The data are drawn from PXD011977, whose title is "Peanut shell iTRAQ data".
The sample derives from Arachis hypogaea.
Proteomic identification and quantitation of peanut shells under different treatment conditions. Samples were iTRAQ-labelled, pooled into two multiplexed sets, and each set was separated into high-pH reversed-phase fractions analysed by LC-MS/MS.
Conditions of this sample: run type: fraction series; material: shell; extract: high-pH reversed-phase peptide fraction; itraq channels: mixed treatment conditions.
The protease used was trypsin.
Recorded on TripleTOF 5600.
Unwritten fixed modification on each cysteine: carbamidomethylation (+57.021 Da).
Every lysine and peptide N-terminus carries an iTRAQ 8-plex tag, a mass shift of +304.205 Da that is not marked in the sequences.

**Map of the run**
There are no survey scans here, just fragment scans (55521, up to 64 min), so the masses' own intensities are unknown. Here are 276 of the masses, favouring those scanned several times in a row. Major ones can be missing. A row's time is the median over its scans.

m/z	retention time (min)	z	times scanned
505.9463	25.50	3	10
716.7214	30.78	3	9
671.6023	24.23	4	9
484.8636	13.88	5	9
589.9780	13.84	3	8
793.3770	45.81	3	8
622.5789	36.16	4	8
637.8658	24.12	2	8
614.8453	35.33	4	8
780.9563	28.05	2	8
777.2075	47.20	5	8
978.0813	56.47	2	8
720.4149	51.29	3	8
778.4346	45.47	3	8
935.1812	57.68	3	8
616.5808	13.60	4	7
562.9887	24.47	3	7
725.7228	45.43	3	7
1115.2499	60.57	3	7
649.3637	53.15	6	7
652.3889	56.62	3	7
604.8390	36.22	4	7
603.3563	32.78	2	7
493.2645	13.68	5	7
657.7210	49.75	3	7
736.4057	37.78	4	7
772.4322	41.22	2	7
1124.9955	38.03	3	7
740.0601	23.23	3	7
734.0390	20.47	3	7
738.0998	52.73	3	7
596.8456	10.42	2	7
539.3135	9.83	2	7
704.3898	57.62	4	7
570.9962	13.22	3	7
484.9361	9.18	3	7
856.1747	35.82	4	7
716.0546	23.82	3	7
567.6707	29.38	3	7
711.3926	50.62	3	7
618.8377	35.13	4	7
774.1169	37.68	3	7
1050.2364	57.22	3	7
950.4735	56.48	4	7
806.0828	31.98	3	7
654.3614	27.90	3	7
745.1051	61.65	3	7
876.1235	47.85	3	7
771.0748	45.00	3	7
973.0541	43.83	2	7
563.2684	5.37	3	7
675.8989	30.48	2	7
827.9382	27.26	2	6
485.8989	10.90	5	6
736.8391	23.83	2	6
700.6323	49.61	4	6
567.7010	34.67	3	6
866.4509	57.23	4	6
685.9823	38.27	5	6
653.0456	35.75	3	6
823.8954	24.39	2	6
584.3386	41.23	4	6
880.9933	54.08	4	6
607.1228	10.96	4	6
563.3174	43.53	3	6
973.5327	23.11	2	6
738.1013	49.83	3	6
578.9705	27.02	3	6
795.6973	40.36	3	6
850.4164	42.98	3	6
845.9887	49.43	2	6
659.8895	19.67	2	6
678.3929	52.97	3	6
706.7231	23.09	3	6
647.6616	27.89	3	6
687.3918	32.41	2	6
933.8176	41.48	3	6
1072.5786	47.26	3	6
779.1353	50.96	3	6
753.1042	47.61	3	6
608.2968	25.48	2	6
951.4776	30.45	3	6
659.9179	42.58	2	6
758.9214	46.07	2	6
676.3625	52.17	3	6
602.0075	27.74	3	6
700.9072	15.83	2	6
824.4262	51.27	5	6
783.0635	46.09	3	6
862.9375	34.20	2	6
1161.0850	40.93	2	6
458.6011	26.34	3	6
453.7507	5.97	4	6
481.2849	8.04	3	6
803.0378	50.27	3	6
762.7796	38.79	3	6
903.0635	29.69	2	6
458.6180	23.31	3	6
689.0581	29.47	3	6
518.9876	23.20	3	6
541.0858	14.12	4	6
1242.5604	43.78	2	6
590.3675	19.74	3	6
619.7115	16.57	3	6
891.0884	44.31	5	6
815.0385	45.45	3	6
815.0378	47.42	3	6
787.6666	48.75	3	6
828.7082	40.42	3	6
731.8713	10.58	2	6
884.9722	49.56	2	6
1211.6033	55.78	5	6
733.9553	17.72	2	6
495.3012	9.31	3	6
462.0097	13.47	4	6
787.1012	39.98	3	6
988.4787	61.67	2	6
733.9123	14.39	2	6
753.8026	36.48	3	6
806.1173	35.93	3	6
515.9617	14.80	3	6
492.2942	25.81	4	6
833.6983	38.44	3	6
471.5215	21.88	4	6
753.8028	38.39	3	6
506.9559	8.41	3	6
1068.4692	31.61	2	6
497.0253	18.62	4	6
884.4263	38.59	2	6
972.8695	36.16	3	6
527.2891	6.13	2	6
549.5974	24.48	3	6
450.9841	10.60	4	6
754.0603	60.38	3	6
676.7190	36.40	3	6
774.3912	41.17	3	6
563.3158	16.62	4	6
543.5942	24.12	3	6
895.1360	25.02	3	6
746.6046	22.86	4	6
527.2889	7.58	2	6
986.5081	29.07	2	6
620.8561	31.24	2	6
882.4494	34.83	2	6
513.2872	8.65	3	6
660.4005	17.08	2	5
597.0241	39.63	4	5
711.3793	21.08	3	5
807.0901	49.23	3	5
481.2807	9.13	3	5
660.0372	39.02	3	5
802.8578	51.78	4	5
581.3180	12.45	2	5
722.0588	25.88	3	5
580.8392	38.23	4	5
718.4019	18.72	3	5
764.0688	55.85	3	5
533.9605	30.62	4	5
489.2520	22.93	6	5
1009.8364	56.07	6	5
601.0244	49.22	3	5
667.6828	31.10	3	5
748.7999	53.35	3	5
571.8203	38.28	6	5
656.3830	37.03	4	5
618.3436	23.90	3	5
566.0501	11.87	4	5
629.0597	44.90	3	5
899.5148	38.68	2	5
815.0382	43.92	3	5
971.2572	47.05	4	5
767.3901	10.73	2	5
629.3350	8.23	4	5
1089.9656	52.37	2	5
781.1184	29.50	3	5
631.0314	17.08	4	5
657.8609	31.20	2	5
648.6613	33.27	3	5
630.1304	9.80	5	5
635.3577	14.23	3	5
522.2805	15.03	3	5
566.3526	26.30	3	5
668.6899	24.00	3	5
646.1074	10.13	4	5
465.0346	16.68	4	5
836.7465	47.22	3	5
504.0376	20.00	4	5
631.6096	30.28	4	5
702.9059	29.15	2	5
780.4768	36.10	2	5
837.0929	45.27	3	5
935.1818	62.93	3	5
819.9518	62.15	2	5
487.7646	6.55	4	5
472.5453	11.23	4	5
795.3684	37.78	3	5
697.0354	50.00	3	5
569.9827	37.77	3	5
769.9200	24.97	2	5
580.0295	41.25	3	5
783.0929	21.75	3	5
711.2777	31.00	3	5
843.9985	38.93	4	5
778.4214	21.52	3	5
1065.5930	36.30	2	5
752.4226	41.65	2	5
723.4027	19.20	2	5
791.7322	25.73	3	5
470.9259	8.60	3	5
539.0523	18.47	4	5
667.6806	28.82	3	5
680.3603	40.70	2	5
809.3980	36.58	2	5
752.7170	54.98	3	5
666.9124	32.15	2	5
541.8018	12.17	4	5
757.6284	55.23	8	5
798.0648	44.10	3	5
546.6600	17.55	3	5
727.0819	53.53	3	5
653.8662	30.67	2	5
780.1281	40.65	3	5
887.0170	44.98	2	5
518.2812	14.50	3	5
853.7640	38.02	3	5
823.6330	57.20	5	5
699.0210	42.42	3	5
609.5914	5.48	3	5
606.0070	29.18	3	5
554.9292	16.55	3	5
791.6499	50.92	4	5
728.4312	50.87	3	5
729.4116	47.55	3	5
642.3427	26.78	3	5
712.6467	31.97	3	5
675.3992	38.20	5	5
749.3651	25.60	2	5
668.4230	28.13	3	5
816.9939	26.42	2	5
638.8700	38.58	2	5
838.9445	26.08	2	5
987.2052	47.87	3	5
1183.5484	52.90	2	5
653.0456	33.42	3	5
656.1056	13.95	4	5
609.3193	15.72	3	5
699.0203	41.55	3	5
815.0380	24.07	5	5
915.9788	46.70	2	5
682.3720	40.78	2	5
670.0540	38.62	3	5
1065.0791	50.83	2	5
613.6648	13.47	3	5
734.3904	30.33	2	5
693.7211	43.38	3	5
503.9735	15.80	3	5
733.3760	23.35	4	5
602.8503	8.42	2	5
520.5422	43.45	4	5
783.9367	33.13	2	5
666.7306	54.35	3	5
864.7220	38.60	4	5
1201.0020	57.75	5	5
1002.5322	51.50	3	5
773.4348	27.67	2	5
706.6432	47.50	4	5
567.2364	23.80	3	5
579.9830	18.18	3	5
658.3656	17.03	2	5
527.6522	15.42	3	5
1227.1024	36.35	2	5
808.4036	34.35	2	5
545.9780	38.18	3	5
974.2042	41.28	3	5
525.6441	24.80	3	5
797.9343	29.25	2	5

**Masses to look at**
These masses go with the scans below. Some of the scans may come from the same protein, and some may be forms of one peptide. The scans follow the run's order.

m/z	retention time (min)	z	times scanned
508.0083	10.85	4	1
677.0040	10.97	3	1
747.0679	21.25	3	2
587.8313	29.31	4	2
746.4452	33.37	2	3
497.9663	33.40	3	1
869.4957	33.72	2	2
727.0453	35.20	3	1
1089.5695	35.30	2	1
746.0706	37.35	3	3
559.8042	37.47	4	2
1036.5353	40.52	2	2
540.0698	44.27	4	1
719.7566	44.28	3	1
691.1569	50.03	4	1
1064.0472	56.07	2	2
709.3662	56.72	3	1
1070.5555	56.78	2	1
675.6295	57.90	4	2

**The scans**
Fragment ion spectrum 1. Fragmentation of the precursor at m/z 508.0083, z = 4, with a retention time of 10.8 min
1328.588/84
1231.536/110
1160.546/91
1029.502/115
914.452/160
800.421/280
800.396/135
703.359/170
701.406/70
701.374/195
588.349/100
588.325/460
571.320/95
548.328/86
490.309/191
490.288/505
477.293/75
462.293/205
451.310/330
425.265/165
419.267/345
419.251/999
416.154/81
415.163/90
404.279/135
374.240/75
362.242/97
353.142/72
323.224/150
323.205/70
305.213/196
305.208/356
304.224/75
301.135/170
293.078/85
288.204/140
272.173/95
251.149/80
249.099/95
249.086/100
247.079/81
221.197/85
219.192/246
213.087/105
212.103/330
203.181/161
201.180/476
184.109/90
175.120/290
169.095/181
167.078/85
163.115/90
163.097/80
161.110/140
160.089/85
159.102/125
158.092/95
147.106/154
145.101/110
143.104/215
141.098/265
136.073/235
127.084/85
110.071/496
Match: NAPNPAMDNPDYHLR
Probability: 0.90
Not ruled out: none in contention
Protein: Dynamin-related protein 1C (Ahy_B03g062456, A0A444ZU90)
Peak assignments: y_1 +R (175.120), y_2 +L (288.204), y_3 +H (425.265), y_4 +Y (588.325), y_5 +D (703.359), y_6 +P (800.396), y_7 +N (914.452), y_10 +AMD (1231.536), y_11 +P (1328.588), b_1 +N (419.251), b_2 +A (490.288), b_4 +PN (701.374), y_1-17 (158.092), a_2 (462.293), internal PAMD (415.163), internal DYH (416.154), H immonium (110.071), Y immonium (136.073), cleaved tag (305.213)

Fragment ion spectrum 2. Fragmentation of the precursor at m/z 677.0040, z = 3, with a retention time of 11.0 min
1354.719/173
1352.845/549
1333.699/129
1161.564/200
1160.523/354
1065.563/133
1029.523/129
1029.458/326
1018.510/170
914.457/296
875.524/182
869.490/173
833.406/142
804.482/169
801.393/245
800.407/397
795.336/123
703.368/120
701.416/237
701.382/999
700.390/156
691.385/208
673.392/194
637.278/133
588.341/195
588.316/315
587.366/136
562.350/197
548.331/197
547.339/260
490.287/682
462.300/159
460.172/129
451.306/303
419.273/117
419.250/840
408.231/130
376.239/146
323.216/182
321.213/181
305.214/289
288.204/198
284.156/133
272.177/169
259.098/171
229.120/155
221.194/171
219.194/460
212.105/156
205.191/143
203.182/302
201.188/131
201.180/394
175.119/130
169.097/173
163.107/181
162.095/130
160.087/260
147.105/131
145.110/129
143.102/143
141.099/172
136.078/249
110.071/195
Same neutral mass as scan 1, at another charge and at about the same time. Shared peaks include scan 1's b_1, b_2, b_4, y_1, y_2, y_4, y_6 and y_7.
Match: NAPNPAMDNPDYHLR
Probability: 0.99
Not ruled out: none in contention
Protein: Dynamin-related protein 1C (Ahy_B03g062456, A0A444ZU90)
Peak assignments: y_1 +R (175.119), y_2 +L (288.204), y_4 +YH (588.316), y_6 +PD (800.407), y_7 +N (914.457), y_8 +D (1029.458), y_9 +M (1160.523), b_1 +N (419.250), b_2 +A (490.287), b_4 +PN (701.382), b_6 +PA (869.490), y_3-17 (408.231), a_2 (462.300), a_4 (673.392), H immonium (110.071), Y immonium (136.078), cleaved tag (305.214)

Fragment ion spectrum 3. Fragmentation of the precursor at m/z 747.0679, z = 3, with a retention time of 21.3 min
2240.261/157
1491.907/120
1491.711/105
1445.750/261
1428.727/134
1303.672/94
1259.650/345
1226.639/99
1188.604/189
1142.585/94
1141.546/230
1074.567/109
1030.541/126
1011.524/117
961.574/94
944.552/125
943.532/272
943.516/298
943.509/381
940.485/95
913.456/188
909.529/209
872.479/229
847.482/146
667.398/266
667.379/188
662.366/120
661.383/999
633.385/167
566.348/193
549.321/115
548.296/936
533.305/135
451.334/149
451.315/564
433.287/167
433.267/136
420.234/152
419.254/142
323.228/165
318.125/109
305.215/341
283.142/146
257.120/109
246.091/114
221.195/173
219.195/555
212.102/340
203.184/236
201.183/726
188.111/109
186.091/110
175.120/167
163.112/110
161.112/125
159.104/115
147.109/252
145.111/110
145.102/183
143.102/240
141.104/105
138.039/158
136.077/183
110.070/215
Match: QDLPNAMNAAEITDK
Probability: 0.99
Not ruled out: none in contention
Protein: ADP-ribosylation factor (Ahy_A09g045191, A0A445BLT5)
Peak assignments: y_1 +K (451.315), y_2 +D (566.348), y_3 +T (667.398), y_5 +EI (909.529), b_1 +Q (433.267), b_2 +D (548.296), b_3 +L (661.383), b_5 +PN (872.479), b_6 +A (943.516), b_7 +M (1074.567), b_8 +N (1188.604), b_9 +A (1259.650), y_2-17 (549.321), a_3 (633.385), internal PNA (283.142), cleaved tag (305.215)

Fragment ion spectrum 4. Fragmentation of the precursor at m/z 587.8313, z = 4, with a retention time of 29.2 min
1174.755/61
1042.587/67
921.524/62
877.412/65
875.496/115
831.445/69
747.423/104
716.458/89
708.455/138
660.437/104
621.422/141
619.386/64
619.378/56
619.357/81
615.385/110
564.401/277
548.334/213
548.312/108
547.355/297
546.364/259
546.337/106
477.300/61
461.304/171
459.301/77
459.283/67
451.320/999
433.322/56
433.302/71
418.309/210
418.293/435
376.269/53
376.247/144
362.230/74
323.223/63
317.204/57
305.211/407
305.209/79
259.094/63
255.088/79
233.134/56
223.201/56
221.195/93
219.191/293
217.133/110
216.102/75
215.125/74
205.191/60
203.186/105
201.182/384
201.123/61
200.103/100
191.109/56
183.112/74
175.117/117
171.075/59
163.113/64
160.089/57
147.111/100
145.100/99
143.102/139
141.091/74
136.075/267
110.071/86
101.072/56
Match: ATAAQQYGTSPFLSGLK
Probability: 0.99
Not ruled out: none in contention
Protein: Protein TPLATE (Ahy_B06g084846, A0A444YSY4)
Peak assignments: y_1 +K (451.320), y_2 +L (564.401), y_3 +G (621.422), y_4 +S (708.455), b_1 +A (376.247), b_2 +T (477.300), b_3 +A (548.334), b_4 +A (619.378), b_5 +Q (747.423), b_6 +Q (875.496), b_2-18 (459.283), Q immonium (101.072), Y immonium (136.075), cleaved tag (305.211)

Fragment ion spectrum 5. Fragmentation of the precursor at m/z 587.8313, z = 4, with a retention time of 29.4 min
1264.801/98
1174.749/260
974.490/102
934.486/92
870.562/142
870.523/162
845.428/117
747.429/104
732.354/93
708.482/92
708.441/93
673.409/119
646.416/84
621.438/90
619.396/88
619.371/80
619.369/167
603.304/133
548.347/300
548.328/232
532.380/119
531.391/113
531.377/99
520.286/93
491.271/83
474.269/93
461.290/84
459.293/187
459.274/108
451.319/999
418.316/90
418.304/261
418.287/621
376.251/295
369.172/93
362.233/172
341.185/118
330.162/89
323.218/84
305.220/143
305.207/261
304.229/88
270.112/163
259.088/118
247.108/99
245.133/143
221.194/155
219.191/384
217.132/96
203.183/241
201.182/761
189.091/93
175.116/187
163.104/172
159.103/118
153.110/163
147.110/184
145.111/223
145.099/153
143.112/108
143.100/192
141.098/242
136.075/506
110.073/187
The same precursor as scan 4 and at about the same time. Shared peaks include that scan's b_1, b_3, b_4, b_5 and y_1.
Match: ATAAQQYGTSPFLSGLK
Probability: 0.90
Not ruled out: none in contention
Protein: Protein TPLATE (Ahy_B06g084846, A0A444YSY4)
Peak assignments: y_1 +K (451.319), b_1 +A (376.251), b_3 +TA (548.328), b_4 +A (619.371), b_5 +Q (747.429), b_2-18 (459.293), Y immonium (136.075)

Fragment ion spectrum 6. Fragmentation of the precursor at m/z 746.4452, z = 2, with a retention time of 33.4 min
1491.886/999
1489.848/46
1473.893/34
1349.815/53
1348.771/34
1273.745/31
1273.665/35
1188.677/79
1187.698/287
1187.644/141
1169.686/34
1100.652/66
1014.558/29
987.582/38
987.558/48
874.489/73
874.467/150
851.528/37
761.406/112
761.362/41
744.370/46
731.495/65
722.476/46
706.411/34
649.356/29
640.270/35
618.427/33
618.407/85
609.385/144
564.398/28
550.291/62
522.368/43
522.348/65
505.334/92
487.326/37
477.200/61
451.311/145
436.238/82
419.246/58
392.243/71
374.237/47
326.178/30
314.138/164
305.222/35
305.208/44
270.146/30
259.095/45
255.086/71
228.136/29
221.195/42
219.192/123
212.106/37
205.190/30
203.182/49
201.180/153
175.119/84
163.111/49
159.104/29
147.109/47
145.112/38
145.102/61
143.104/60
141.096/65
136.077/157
Match: SLILPVENFR
Probability: 0.99
Not ruled out: none in contention
Protein: Protein TPLATE (Ahy_B06g084846, A0A444YSY4)
Peak assignments: y_1 +R (175.119), y_3 +NF (436.238), y_6 +PVE (761.406), y_7 +L (874.467), y_8 +I (987.558), y_9 +L (1100.652), b_1 +S (392.243), b_2 +L (505.334), b_3 +I (618.407), b_4 +L (731.495), y_6-17 (744.370), b_2-18 (487.326), prec (1491.886)

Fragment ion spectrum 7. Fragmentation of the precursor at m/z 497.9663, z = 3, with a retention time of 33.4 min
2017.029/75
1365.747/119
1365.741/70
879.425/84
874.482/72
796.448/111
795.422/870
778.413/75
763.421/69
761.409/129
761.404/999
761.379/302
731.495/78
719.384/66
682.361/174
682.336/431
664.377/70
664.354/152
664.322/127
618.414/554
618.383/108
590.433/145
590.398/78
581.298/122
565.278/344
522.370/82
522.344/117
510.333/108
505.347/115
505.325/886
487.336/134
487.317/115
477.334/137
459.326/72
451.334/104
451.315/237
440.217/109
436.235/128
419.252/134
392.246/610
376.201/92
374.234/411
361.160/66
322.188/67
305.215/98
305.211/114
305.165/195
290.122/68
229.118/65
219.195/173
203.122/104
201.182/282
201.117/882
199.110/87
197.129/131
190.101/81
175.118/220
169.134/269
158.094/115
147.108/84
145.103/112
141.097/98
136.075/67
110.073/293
The same neutral mass as scan 6, in a different charge state and at about the same time. Recurring here: scan 6's b_1, b_2, b_3, b_4, y_1, y_3, y_6 and y_7.
Match: SLILPVENFR
Probability: 0.99
Not ruled out: none in contention
Protein: Protein TPLATE (Ahy_B06g084846, A0A444YSY4)
Peak assignments: y_1 +R (175.118), y_2 +F (322.188), y_3 +N (436.235), y_4 +E (565.278), y_5 +V (664.354), y_6 +P (761.404), y_7 +L (874.482), b_1 +S (392.246), b_2 +L (505.325), b_3 +I (618.414), b_4 +L (731.495), y_1-17 (158.094), y_2-17 (305.165), b_2-18 (487.317), a_2 (477.334), internal PVEN (440.217), cleaved tag (305.215)

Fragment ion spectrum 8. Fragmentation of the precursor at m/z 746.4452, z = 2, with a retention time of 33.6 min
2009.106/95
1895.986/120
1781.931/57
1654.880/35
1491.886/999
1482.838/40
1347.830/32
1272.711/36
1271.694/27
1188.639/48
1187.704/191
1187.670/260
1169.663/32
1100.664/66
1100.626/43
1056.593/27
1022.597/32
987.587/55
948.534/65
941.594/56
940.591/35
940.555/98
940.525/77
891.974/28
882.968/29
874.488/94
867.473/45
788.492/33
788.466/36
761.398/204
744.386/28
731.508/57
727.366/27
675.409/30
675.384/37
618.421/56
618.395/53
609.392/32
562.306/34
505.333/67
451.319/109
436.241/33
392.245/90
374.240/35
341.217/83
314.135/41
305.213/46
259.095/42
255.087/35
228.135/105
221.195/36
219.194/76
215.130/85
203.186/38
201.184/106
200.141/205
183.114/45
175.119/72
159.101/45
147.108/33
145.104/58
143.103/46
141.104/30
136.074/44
The same precursor as scan 6 and at about the same time. The peaks in common include that scan's b_2, b_3, b_4, y_1, y_3, y_6, y_7 and y_9.
Match: SLILPVENFR
Probability: 0.90
Not ruled out: none in contention
Protein: Protein TPLATE (Ahy_B06g084846, A0A444YSY4)
Peak assignments: y_1 +R (175.119), y_3 +NF (436.241), y_6 +PVE (761.398), y_7 +L (874.488), y_8 +I (987.587), y_9 +L (1100.664), b_1 +S (392.245), b_2 +L (505.333), b_3 +I (618.421), b_4 +L (731.508), y_6-17 (744.386)

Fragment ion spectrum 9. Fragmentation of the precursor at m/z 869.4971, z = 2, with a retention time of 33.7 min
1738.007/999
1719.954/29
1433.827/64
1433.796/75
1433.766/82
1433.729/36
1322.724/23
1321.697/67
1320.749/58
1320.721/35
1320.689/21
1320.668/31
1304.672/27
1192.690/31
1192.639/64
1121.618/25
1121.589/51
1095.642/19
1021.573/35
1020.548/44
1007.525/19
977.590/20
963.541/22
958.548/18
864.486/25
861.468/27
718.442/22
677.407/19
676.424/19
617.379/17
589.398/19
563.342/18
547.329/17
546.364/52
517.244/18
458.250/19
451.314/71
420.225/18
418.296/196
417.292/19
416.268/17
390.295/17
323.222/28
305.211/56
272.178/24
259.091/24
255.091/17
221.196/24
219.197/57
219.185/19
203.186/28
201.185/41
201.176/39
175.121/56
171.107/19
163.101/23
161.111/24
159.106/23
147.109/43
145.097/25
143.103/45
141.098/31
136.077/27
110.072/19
Match: IQATGTGELFGALR
Probability: 0.99
Not ruled out: none in contention
Protein: Protein MOR1 (Ahy_B09g098874, A0A444XT78)
Peak assignments: y_1 +R (175.121), y_4 +GAL (416.268), y_6 +LF (676.424), y_9 +TGE (963.541), y_10 +G (1020.548), y_11 +T (1121.589), y_12 +A (1192.639), y_13 +Q (1320.689), b_1 +I (418.296), b_2 +Q (546.364), b_4 +AT (718.442), b_10 (1322.724), b_12-17 (1433.766), a_1 (390.295), a_3 (589.398), cleaved tag (305.211)

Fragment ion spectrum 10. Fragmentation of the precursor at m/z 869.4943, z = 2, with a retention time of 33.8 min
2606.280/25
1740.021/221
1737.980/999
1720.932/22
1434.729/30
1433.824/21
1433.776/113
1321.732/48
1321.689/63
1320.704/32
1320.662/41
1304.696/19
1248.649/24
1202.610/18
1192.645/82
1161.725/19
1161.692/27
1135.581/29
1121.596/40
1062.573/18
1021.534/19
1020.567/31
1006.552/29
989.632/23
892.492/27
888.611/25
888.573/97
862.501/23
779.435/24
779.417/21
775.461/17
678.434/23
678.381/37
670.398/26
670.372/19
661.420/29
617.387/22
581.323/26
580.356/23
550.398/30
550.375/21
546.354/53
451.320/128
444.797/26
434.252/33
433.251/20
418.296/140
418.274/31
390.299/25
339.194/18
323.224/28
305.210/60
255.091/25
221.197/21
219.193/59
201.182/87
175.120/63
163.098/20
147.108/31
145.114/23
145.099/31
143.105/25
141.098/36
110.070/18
Same precursor as scan 9 and at about the same time. Shared peaks include scan 9's b_1, b_2, y_1, y_10, y_11, y_12 and y_13.
Match: IQATGTGELFGALR
Probability: 0.99
Not ruled out: none in contention
Protein: Protein MOR1 (Ahy_B09g098874, A0A444XT78)
Peak assignments: y_1 +R (175.120), y_10 (1020.567), y_11 +T (1121.596), y_12 +A (1192.645), y_13 +Q (1320.704), b_1 +I (418.296), b_2 +Q (546.354), b_3 +A (617.387), b_5 +TG (775.461), b_8 +TGE (1062.573), b_10-18 (1304.696), b_12-17 (1433.776), a_1 (390.299), prec (1737.980)

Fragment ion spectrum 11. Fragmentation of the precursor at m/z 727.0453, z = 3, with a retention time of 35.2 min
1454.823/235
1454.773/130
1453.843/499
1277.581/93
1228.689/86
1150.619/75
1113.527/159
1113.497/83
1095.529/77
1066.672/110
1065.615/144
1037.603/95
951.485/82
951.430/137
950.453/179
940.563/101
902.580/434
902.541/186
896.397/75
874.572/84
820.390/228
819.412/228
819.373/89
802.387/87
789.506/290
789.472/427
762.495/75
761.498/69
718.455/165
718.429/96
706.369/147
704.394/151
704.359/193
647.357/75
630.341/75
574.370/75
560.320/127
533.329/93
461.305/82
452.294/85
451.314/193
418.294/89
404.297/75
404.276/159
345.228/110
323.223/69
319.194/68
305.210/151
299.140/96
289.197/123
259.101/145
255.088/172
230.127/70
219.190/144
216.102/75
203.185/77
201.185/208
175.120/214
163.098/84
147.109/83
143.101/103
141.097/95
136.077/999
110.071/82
Match: VGLSGALYYMDGSSQAVR picked at isotope +1
Probability: 0.99
Not ruled out: none in contention
Protein: Protein TPLATE (Ahy_B06g084846, A0A444YSY4)
Peak assignments: y_1 +R (175.120), y_3 +AV (345.228), y_5 +SQ (560.320), y_6 +S (647.357), y_7 +G (704.359), y_9 +MD (950.453), y_10 +Y (1113.497), b_1 +V (404.276), b_2 +G (461.305), b_5 +LSG (718.429), b_6 +A (789.472), b_8 +LY (1065.615), b_9 +Y (1228.689), Y immonium (136.077)

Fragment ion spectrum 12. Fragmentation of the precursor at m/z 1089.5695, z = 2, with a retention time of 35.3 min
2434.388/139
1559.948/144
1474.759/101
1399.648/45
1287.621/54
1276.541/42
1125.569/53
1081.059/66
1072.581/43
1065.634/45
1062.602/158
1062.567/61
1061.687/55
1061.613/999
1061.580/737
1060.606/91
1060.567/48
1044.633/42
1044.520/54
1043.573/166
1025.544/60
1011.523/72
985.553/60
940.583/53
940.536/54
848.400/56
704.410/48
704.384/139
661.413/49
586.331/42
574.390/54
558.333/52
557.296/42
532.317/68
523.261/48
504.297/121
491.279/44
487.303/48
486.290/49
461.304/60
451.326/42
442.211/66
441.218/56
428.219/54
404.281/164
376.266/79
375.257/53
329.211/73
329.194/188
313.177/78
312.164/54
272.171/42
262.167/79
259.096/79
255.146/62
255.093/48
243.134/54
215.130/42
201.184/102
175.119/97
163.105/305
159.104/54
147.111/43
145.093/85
Match: VGLSGALYYMDGSSQAVR
Probability: 0.90
Not ruled out: none in contention
Protein: Protein TPLATE (Ahy_B06g084846, A0A444YSY4)
Peak assignments: y_1 +R (175.119), y_11 (1276.541), b_1 +V (404.281), b_2 +G (461.304), b_3 +L (574.390), b_4 +S (661.413), b_8 (1065.634), b_11 +YMD (1474.759), prec-17^2 (1081.059)

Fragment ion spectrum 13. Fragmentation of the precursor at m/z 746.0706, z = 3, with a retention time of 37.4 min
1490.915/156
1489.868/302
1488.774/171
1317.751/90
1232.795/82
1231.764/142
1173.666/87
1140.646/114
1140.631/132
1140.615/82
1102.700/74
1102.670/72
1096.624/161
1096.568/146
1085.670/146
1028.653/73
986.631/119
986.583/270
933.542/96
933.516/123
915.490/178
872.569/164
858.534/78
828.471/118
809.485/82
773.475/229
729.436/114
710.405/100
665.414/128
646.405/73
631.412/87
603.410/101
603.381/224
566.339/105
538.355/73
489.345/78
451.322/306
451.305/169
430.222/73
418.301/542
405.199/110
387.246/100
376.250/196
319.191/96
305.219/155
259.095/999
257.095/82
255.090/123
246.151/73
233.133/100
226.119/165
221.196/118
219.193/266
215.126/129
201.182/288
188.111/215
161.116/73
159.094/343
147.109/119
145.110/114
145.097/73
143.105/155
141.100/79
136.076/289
Match: LPMTWYPQSYVDK
Probability: 0.99
Not ruled out: none in contention
Protein: Fibronectin type III-like domain-containing protein (Ahy_B03g062198, A0A444ZTH0)
Peak assignments: y_1 +K (451.322), y_2 +D (566.339), y_3 +V (665.414), y_4 +Y (828.471), y_7 +PQS (1140.615), b_1 +L (418.301), b_5 (933.516), b_6 +Y (1096.568), b_4-18 (729.436), b_5-18 (915.490), Y immonium (136.076), W immonium (159.094)

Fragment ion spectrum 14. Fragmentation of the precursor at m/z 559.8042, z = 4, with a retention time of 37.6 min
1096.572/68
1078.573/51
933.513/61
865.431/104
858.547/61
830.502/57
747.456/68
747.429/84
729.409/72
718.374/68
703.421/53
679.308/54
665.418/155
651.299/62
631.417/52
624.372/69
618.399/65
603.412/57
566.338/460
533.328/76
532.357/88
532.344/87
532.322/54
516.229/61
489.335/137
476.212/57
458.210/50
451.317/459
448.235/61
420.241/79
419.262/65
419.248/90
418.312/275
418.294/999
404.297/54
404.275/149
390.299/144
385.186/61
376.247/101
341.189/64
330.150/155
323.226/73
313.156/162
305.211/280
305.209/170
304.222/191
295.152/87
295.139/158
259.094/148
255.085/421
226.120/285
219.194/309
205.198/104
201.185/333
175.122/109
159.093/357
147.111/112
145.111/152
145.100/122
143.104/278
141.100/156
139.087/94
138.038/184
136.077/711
The same neutral mass as scan 13, at another charge and at about the same time. The peaks in common include that scan's b_1, b_5, b_6, y_1, y_2 and y_3.
Match: LPMTWYPQSYVDK
Probability: 0.99
Not ruled out: none in contention
Protein: Fibronectin type III-like domain-containing protein (Ahy_B03g062198, A0A444ZTH0)
Peak assignments: y_1 +K (451.317), y_2 +D (566.338), y_3 +V (665.418), b_1 +L (418.294), b_4 +PMT (747.429), b_5 +W (933.513), b_6 +Y (1096.572), b_6-18 (1078.573), a_1 (390.299), a_3 (618.399), internal YPQS (476.212), Y immonium (136.077), W immonium (159.093), cleaved tag (305.211)

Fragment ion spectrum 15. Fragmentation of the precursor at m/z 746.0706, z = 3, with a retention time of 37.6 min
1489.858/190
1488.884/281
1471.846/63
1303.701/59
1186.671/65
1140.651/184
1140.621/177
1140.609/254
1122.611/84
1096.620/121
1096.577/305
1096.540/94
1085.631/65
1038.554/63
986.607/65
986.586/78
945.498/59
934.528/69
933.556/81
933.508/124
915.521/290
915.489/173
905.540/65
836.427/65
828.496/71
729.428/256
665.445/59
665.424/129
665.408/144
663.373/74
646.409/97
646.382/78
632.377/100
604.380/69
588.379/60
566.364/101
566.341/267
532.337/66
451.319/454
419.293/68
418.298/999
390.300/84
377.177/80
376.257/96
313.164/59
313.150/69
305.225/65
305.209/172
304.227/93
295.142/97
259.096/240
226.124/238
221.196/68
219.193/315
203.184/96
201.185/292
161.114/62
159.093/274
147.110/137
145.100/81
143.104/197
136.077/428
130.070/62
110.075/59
The same precursor as scan 13 and at about the same time. The peaks in common include that scan's b_1, b_5, b_6, y_1, y_2, y_3 and y_7.
Match: LPMTWYPQSYVDK
Probability: 0.99
Not ruled out: none in contention
Protein: Fibronectin type III-like domain-containing protein (Ahy_B03g062198, A0A444ZTH0)
Peak assignments: y_1 +K (451.319), y_2 +D (566.341), y_3 +V (665.408), y_5 +SY (915.521), y_7 +PQ (1140.621), y_8 +Y (1303.701), b_1 +L (418.298), b_3 +PM (646.382), b_5 +TW (933.508), b_6 +Y (1096.577), y_7-18 (1122.611), b_4-18 (729.428), a_1 (390.300), internal PQS-18 (295.142), internal PQS (313.150), Y immonium (136.077), W immonium (159.093)

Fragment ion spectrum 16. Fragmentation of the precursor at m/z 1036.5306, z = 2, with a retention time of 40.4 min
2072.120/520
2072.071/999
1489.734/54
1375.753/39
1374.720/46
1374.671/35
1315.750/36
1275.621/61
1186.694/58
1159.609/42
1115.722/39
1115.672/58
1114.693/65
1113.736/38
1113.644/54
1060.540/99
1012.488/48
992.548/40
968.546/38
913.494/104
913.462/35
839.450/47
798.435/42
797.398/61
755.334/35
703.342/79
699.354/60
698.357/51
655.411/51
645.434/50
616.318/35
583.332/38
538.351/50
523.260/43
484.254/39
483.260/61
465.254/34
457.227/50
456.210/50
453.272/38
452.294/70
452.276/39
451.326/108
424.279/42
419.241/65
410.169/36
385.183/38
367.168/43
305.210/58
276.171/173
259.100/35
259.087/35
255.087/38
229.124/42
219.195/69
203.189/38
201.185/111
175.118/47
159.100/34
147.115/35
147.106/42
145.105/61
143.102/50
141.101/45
Match: FMDVSQFPIGPSADTR
Probability: 0.99
Not ruled out: none in contention
Protein: Mini-chromosome maintenance complex-binding protein (Ahy_B10g104134, A0A444X4S4)
Peak assignments: y_1 +R (175.118), y_2 +T (276.171), y_7 (703.342), y_9 +PI (913.462), y_10 +F (1060.540), y_12 +SQ (1275.621), y_13 +V (1374.720), y_14 +D (1489.734), b_1 +F (452.276), b_2 +M (583.332), b_3 +D (698.357), b_6 +VSQ (1012.488), a_1 (424.279)

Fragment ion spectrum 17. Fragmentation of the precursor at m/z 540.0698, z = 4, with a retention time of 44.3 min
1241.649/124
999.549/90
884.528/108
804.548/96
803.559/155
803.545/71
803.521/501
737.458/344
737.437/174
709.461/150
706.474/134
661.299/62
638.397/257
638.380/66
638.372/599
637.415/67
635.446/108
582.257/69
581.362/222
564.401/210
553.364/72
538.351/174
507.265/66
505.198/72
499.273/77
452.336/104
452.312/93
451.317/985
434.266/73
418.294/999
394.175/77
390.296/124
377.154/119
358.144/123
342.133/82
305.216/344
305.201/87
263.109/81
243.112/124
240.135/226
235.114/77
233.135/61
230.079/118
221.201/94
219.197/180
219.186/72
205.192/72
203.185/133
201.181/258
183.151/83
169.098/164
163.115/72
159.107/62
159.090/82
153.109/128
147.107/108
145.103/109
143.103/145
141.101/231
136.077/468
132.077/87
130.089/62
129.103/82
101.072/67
Match: IYGVFDNQLPAALK
Probability: 0.99
Not ruled out: none in contention
Protein: Dynamin-related protein 1C (Ahy_B03g062456, A0A444ZU90)
Peak assignments: y_1 +K (451.317), y_2 +L (564.401), y_3 +A (635.446), y_4 +A (706.474), y_5 +P (803.521), b_1 +I (418.294), b_2 +Y (581.362), b_3 +G (638.380), b_4 +V (737.458), b_5 +F (884.528), b_6 +D (999.549), b_8 +NQ (1241.649), a_1 (390.296), a_2 (553.364), internal PA-28 (141.101), internal PA (169.098), internal DN (230.079), internal PAA (240.135), Q immonium (101.072), Y immonium (136.077)

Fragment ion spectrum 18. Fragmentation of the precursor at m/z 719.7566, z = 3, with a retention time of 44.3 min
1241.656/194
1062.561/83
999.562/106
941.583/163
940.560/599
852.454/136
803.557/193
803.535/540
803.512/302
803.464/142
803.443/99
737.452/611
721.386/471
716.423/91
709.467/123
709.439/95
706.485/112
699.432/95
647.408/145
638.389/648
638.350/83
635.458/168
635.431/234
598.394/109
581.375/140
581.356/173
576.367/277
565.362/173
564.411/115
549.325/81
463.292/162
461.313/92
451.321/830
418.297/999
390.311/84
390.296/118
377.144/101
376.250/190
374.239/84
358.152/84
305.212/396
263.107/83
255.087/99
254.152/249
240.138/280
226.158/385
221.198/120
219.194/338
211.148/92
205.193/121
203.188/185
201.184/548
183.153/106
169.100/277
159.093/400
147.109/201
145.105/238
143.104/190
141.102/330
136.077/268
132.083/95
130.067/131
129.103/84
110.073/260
Same neutral mass as scan 17, at another charge and at about the same time. Recurring here: scan 17's b_4, b_6, b_8, y_1, y_2, y_3, y_4 and y_5.
Match: IYGVFDNQLPAALK
Probability: 0.99
Not ruled out: none in contention
Protein: Dynamin-related protein 1C (Ahy_B03g062456, A0A444ZU90)
Peak assignments: y_1 +K (451.321), y_2 +L (564.411), y_3 +A (635.431), y_4 +A (706.485), y_5 +P (803.535), b_1 +I (418.297), b_2 +Y (581.356), b_3 +G (638.389), b_4 +V (737.452), b_6 +FD (999.562), b_8 +NQ (1241.656), a_1 (390.296), internal PAA (240.138), Y immonium (136.077), cleaved tag (305.212)

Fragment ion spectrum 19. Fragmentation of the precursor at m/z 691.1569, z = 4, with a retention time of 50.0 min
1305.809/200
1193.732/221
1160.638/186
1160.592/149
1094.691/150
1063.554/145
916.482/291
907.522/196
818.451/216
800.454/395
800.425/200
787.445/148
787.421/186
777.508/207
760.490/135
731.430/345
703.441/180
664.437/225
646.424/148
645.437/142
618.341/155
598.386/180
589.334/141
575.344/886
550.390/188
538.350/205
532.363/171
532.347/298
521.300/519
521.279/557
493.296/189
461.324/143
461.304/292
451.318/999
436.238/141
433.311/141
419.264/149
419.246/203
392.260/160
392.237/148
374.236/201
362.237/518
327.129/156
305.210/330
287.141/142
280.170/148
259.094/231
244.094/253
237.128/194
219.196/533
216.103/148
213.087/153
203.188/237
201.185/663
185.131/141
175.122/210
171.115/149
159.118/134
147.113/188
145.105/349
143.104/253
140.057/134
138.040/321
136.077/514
Match: SEPISVQDIALQSQALLNVK
Probability: 0.99
Not ruled out: none in contention
Protein: Protein MOR1 (Ahy_B09g098874, A0A444XT78)
Peak assignments: y_1 +K (451.318), y_2 +V (550.390), y_3 +N (664.437), y_4 +L (777.508), b_1 +S (392.237), b_2 +E (521.279), b_3 +P (618.341), b_4 +I (731.430), b_5 +S (818.451), b_8 +VQD (1160.592), y_4-17 (760.490), b_5-18 (800.454), a_2 (493.296), cleaved tag (305.210)

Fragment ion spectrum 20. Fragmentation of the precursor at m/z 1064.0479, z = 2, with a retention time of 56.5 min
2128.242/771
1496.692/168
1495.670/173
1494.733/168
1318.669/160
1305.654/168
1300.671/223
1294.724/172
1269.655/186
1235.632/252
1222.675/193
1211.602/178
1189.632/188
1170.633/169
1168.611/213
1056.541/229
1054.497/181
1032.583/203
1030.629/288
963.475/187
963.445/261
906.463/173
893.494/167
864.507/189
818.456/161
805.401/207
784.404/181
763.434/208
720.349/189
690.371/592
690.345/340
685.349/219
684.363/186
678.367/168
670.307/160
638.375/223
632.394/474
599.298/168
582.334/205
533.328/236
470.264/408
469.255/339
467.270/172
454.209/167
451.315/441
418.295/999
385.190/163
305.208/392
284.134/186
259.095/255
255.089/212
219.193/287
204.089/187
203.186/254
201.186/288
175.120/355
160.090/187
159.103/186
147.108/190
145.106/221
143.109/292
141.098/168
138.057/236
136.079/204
Match: LVDMESSYLTVDFFR picked at isotope +1
Probability: 0.75
Not ruled out: none in contention
Protein: Dynamin-related protein 1C (Ahy_B03g062456, A0A444ZU90), if the peptide is right
Peak assignments: y_1 +R (175.120), y_3 +FF (469.255), y_6 +TVD (784.404), b_1 +L (418.295), b_3 +VD (632.394), b_4 +M (763.434), b_8-18 (1211.602)

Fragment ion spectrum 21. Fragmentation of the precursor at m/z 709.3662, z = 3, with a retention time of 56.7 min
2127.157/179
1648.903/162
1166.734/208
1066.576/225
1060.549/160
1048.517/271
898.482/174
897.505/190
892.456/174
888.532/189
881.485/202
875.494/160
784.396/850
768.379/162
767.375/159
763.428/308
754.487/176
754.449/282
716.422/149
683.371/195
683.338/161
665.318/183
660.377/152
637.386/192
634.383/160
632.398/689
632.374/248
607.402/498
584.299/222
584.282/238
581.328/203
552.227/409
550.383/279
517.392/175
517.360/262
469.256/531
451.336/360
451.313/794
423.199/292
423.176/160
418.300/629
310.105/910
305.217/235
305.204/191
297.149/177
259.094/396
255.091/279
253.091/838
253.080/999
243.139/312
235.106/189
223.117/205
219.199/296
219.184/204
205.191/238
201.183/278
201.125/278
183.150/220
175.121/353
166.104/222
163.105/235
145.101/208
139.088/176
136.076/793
Match: LVDMESSYLTVDFFR
Probability: 0.99
Not ruled out: none in contention
Protein: Dynamin-related protein 1C (Ahy_B03g062456, A0A444ZU90)
Peak assignments: y_1 +R (175.121), y_3 +FF (469.256), y_4 +D (584.282), y_5 +V (683.338), y_6 +T (784.396), y_8 +YL (1060.549), b_1 +L (418.300), b_2 +V (517.360), b_3 +D (632.398), b_4 +M (763.428), y_6-17 (767.375), b_7-18 (1048.517), Y immonium (136.076)

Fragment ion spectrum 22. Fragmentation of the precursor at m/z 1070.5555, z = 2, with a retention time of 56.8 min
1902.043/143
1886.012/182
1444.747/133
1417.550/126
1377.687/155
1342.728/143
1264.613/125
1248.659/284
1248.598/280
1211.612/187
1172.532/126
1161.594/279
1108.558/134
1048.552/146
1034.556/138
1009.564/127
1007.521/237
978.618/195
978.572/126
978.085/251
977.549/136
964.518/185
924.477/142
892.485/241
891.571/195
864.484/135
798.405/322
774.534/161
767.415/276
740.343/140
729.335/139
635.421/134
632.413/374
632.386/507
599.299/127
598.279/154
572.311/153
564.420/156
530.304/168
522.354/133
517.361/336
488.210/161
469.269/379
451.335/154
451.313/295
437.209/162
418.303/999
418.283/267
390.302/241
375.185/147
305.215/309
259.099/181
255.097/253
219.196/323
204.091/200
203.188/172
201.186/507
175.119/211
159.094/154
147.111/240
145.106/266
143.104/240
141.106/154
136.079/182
Match: LVDMESSYLTVEFFR
Probability: 0.99
Not ruled out: none in contention
Protein: a variant or close relative of Dynamin-related protein 1C (Ahy_B03g062456, A0A444ZU90)
Peak assignments: y_1 +R (175.119), y_6 (798.405), y_9 +SYL (1161.594), y_11 +ES (1377.687), b_1 +L (418.303), b_2 +V (517.361), b_3 +D (632.386), b_5 +ME (892.485), b_8-18 (1211.612), a_1 (390.302), a_5 (864.484), cleaved tag (305.215)

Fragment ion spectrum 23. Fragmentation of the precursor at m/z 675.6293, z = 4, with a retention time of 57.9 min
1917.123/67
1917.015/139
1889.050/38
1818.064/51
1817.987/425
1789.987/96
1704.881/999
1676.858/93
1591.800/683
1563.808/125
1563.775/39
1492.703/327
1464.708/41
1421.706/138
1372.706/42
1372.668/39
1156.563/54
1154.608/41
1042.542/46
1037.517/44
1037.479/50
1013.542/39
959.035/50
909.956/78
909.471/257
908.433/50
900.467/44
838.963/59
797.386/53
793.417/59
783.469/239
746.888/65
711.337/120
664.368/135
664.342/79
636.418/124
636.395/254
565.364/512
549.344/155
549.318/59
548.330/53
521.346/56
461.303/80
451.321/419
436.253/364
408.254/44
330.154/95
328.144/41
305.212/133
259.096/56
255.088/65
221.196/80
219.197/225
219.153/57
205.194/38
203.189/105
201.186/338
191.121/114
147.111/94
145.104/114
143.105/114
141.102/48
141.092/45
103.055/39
Match: MLN[Deamidated]EDELRDAVLLVFANK
Probability: 0.99
Not ruled out: none in contention
Protein: ADP-ribosylation factor (Ahy_A09g045191, A0A445BLT5)
Peak assignments: y_1 +K (451.321), y_2 +N (565.364), y_3 +A (636.395), y_4 +F (783.469), b_1 +M (436.253), b_2 +L (549.344), b_3 +N[Deamidated] (664.368), b_4 +E (793.417), b_5 +D (908.433), b_6 +E (1037.479), b_9 +LRD (1421.706), b_9^2 (711.337), b_10 +A (1492.703), b_11 +V (1591.800), b_12 +L (1704.881), b_13 +L (1817.987), b_13^2 (909.471), b_14 +V (1917.015), b_14^2 (959.035), y_2-17 (548.330), y_14-18 (1889.050), b_13-18^2 (900.467), a_1 (408.254), a_2 (521.346), a_11 (1563.808), cleaved tag (305.212)

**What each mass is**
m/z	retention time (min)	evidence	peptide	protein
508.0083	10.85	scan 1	NAPNPAMDNPDYHLR	Dynamin-related protein 1C (A0A444ZU90)
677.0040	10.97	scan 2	NAPNPAMDNPDYHLR	Dynamin-related protein 1C (A0A444ZU90)
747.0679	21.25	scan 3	QDLPNAMNAAEITDK	ADP-ribosylation factor (A0A445BLT5)
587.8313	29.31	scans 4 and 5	ATAAQQYGTSPFLSGLK	Protein TPLATE (A0A444YSY4)
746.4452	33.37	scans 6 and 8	SLILPVENFR	Protein TPLATE (A0A444YSY4)
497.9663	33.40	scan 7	SLILPVENFR	Protein TPLATE (A0A444YSY4)
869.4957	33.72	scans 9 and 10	IQATGTGELFGALR	Protein MOR1 (A0A444XT78)
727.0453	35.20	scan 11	VGLSGALYYMDGSSQAVR picked at isotope +1	Protein TPLATE (A0A444YSY4)
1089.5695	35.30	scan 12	VGLSGALYYMDGSSQAVR	Protein TPLATE (A0A444YSY4)
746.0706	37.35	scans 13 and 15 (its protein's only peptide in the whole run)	LPMTWYPQSYVDK	Fibronectin type III-like domain-containing protein (A0A444ZTH0) (rests on one peptide)
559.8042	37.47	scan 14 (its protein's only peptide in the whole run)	LPMTWYPQSYVDK	Fibronectin type III-like domain-containing protein (A0A444ZTH0) (rests on one peptide)
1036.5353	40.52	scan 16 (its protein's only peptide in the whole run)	FMDVSQFPIGPSADTR	Mini-chromosome maintenance complex-binding protein (A0A444X4S4) (rests on one peptide)
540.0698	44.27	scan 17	IYGVFDNQLPAALK	Dynamin-related protein 1C (A0A444ZU90)
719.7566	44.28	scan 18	IYGVFDNQLPAALK	Dynamin-related protein 1C (A0A444ZU90)
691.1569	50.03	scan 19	SEPISVQDIALQSQALLNVK	Protein MOR1 (A0A444XT78)
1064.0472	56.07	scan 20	LVDMESSYLTVDFFR picked at isotope +1 (uncertain)	Dynamin-related protein 1C (A0A444ZU90), if the peptide is right
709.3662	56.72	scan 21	LVDMESSYLTVDFFR	Dynamin-related protein 1C (A0A444ZU90)
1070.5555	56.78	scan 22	LVDMESSYLTVEFFR	a variant or close relative of Dynamin-related protein 1C (A0A444ZU90)
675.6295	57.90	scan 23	MLN[Deamidated]EDELRDAVLLVFANK	ADP-ribosylation factor (A0A445BLT5)

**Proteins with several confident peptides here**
- Scans 1, 2, 17, 18, 21 and 22: 4 peptides of Dynamin-related protein 1C (Ahy_B03g062456, A0A444ZU90) or of its close relatives. Scan 20 may belong here too.
- Scans 3 and 23: 2 peptides of ADP-ribosylation factor (Ahy_A09g045191, A0A445BLT5). These scans cover residues 110-142 of its 181 residues.
- Scans 4, 5, 6, 7, 8, 11 and 12: 3 peptides of Protein TPLATE (Ahy_B06g084846, A0A444YSY4). These scans cover residues 240-249, 815-832 and 954-970 of its 1159 residues.
- Scans 9, 10 and 19: 2 peptides of Protein MOR1 (Ahy_B09g098874, A0A444XT78). These scans cover residues 891-904 and 1125-1144 of its 2001 residues.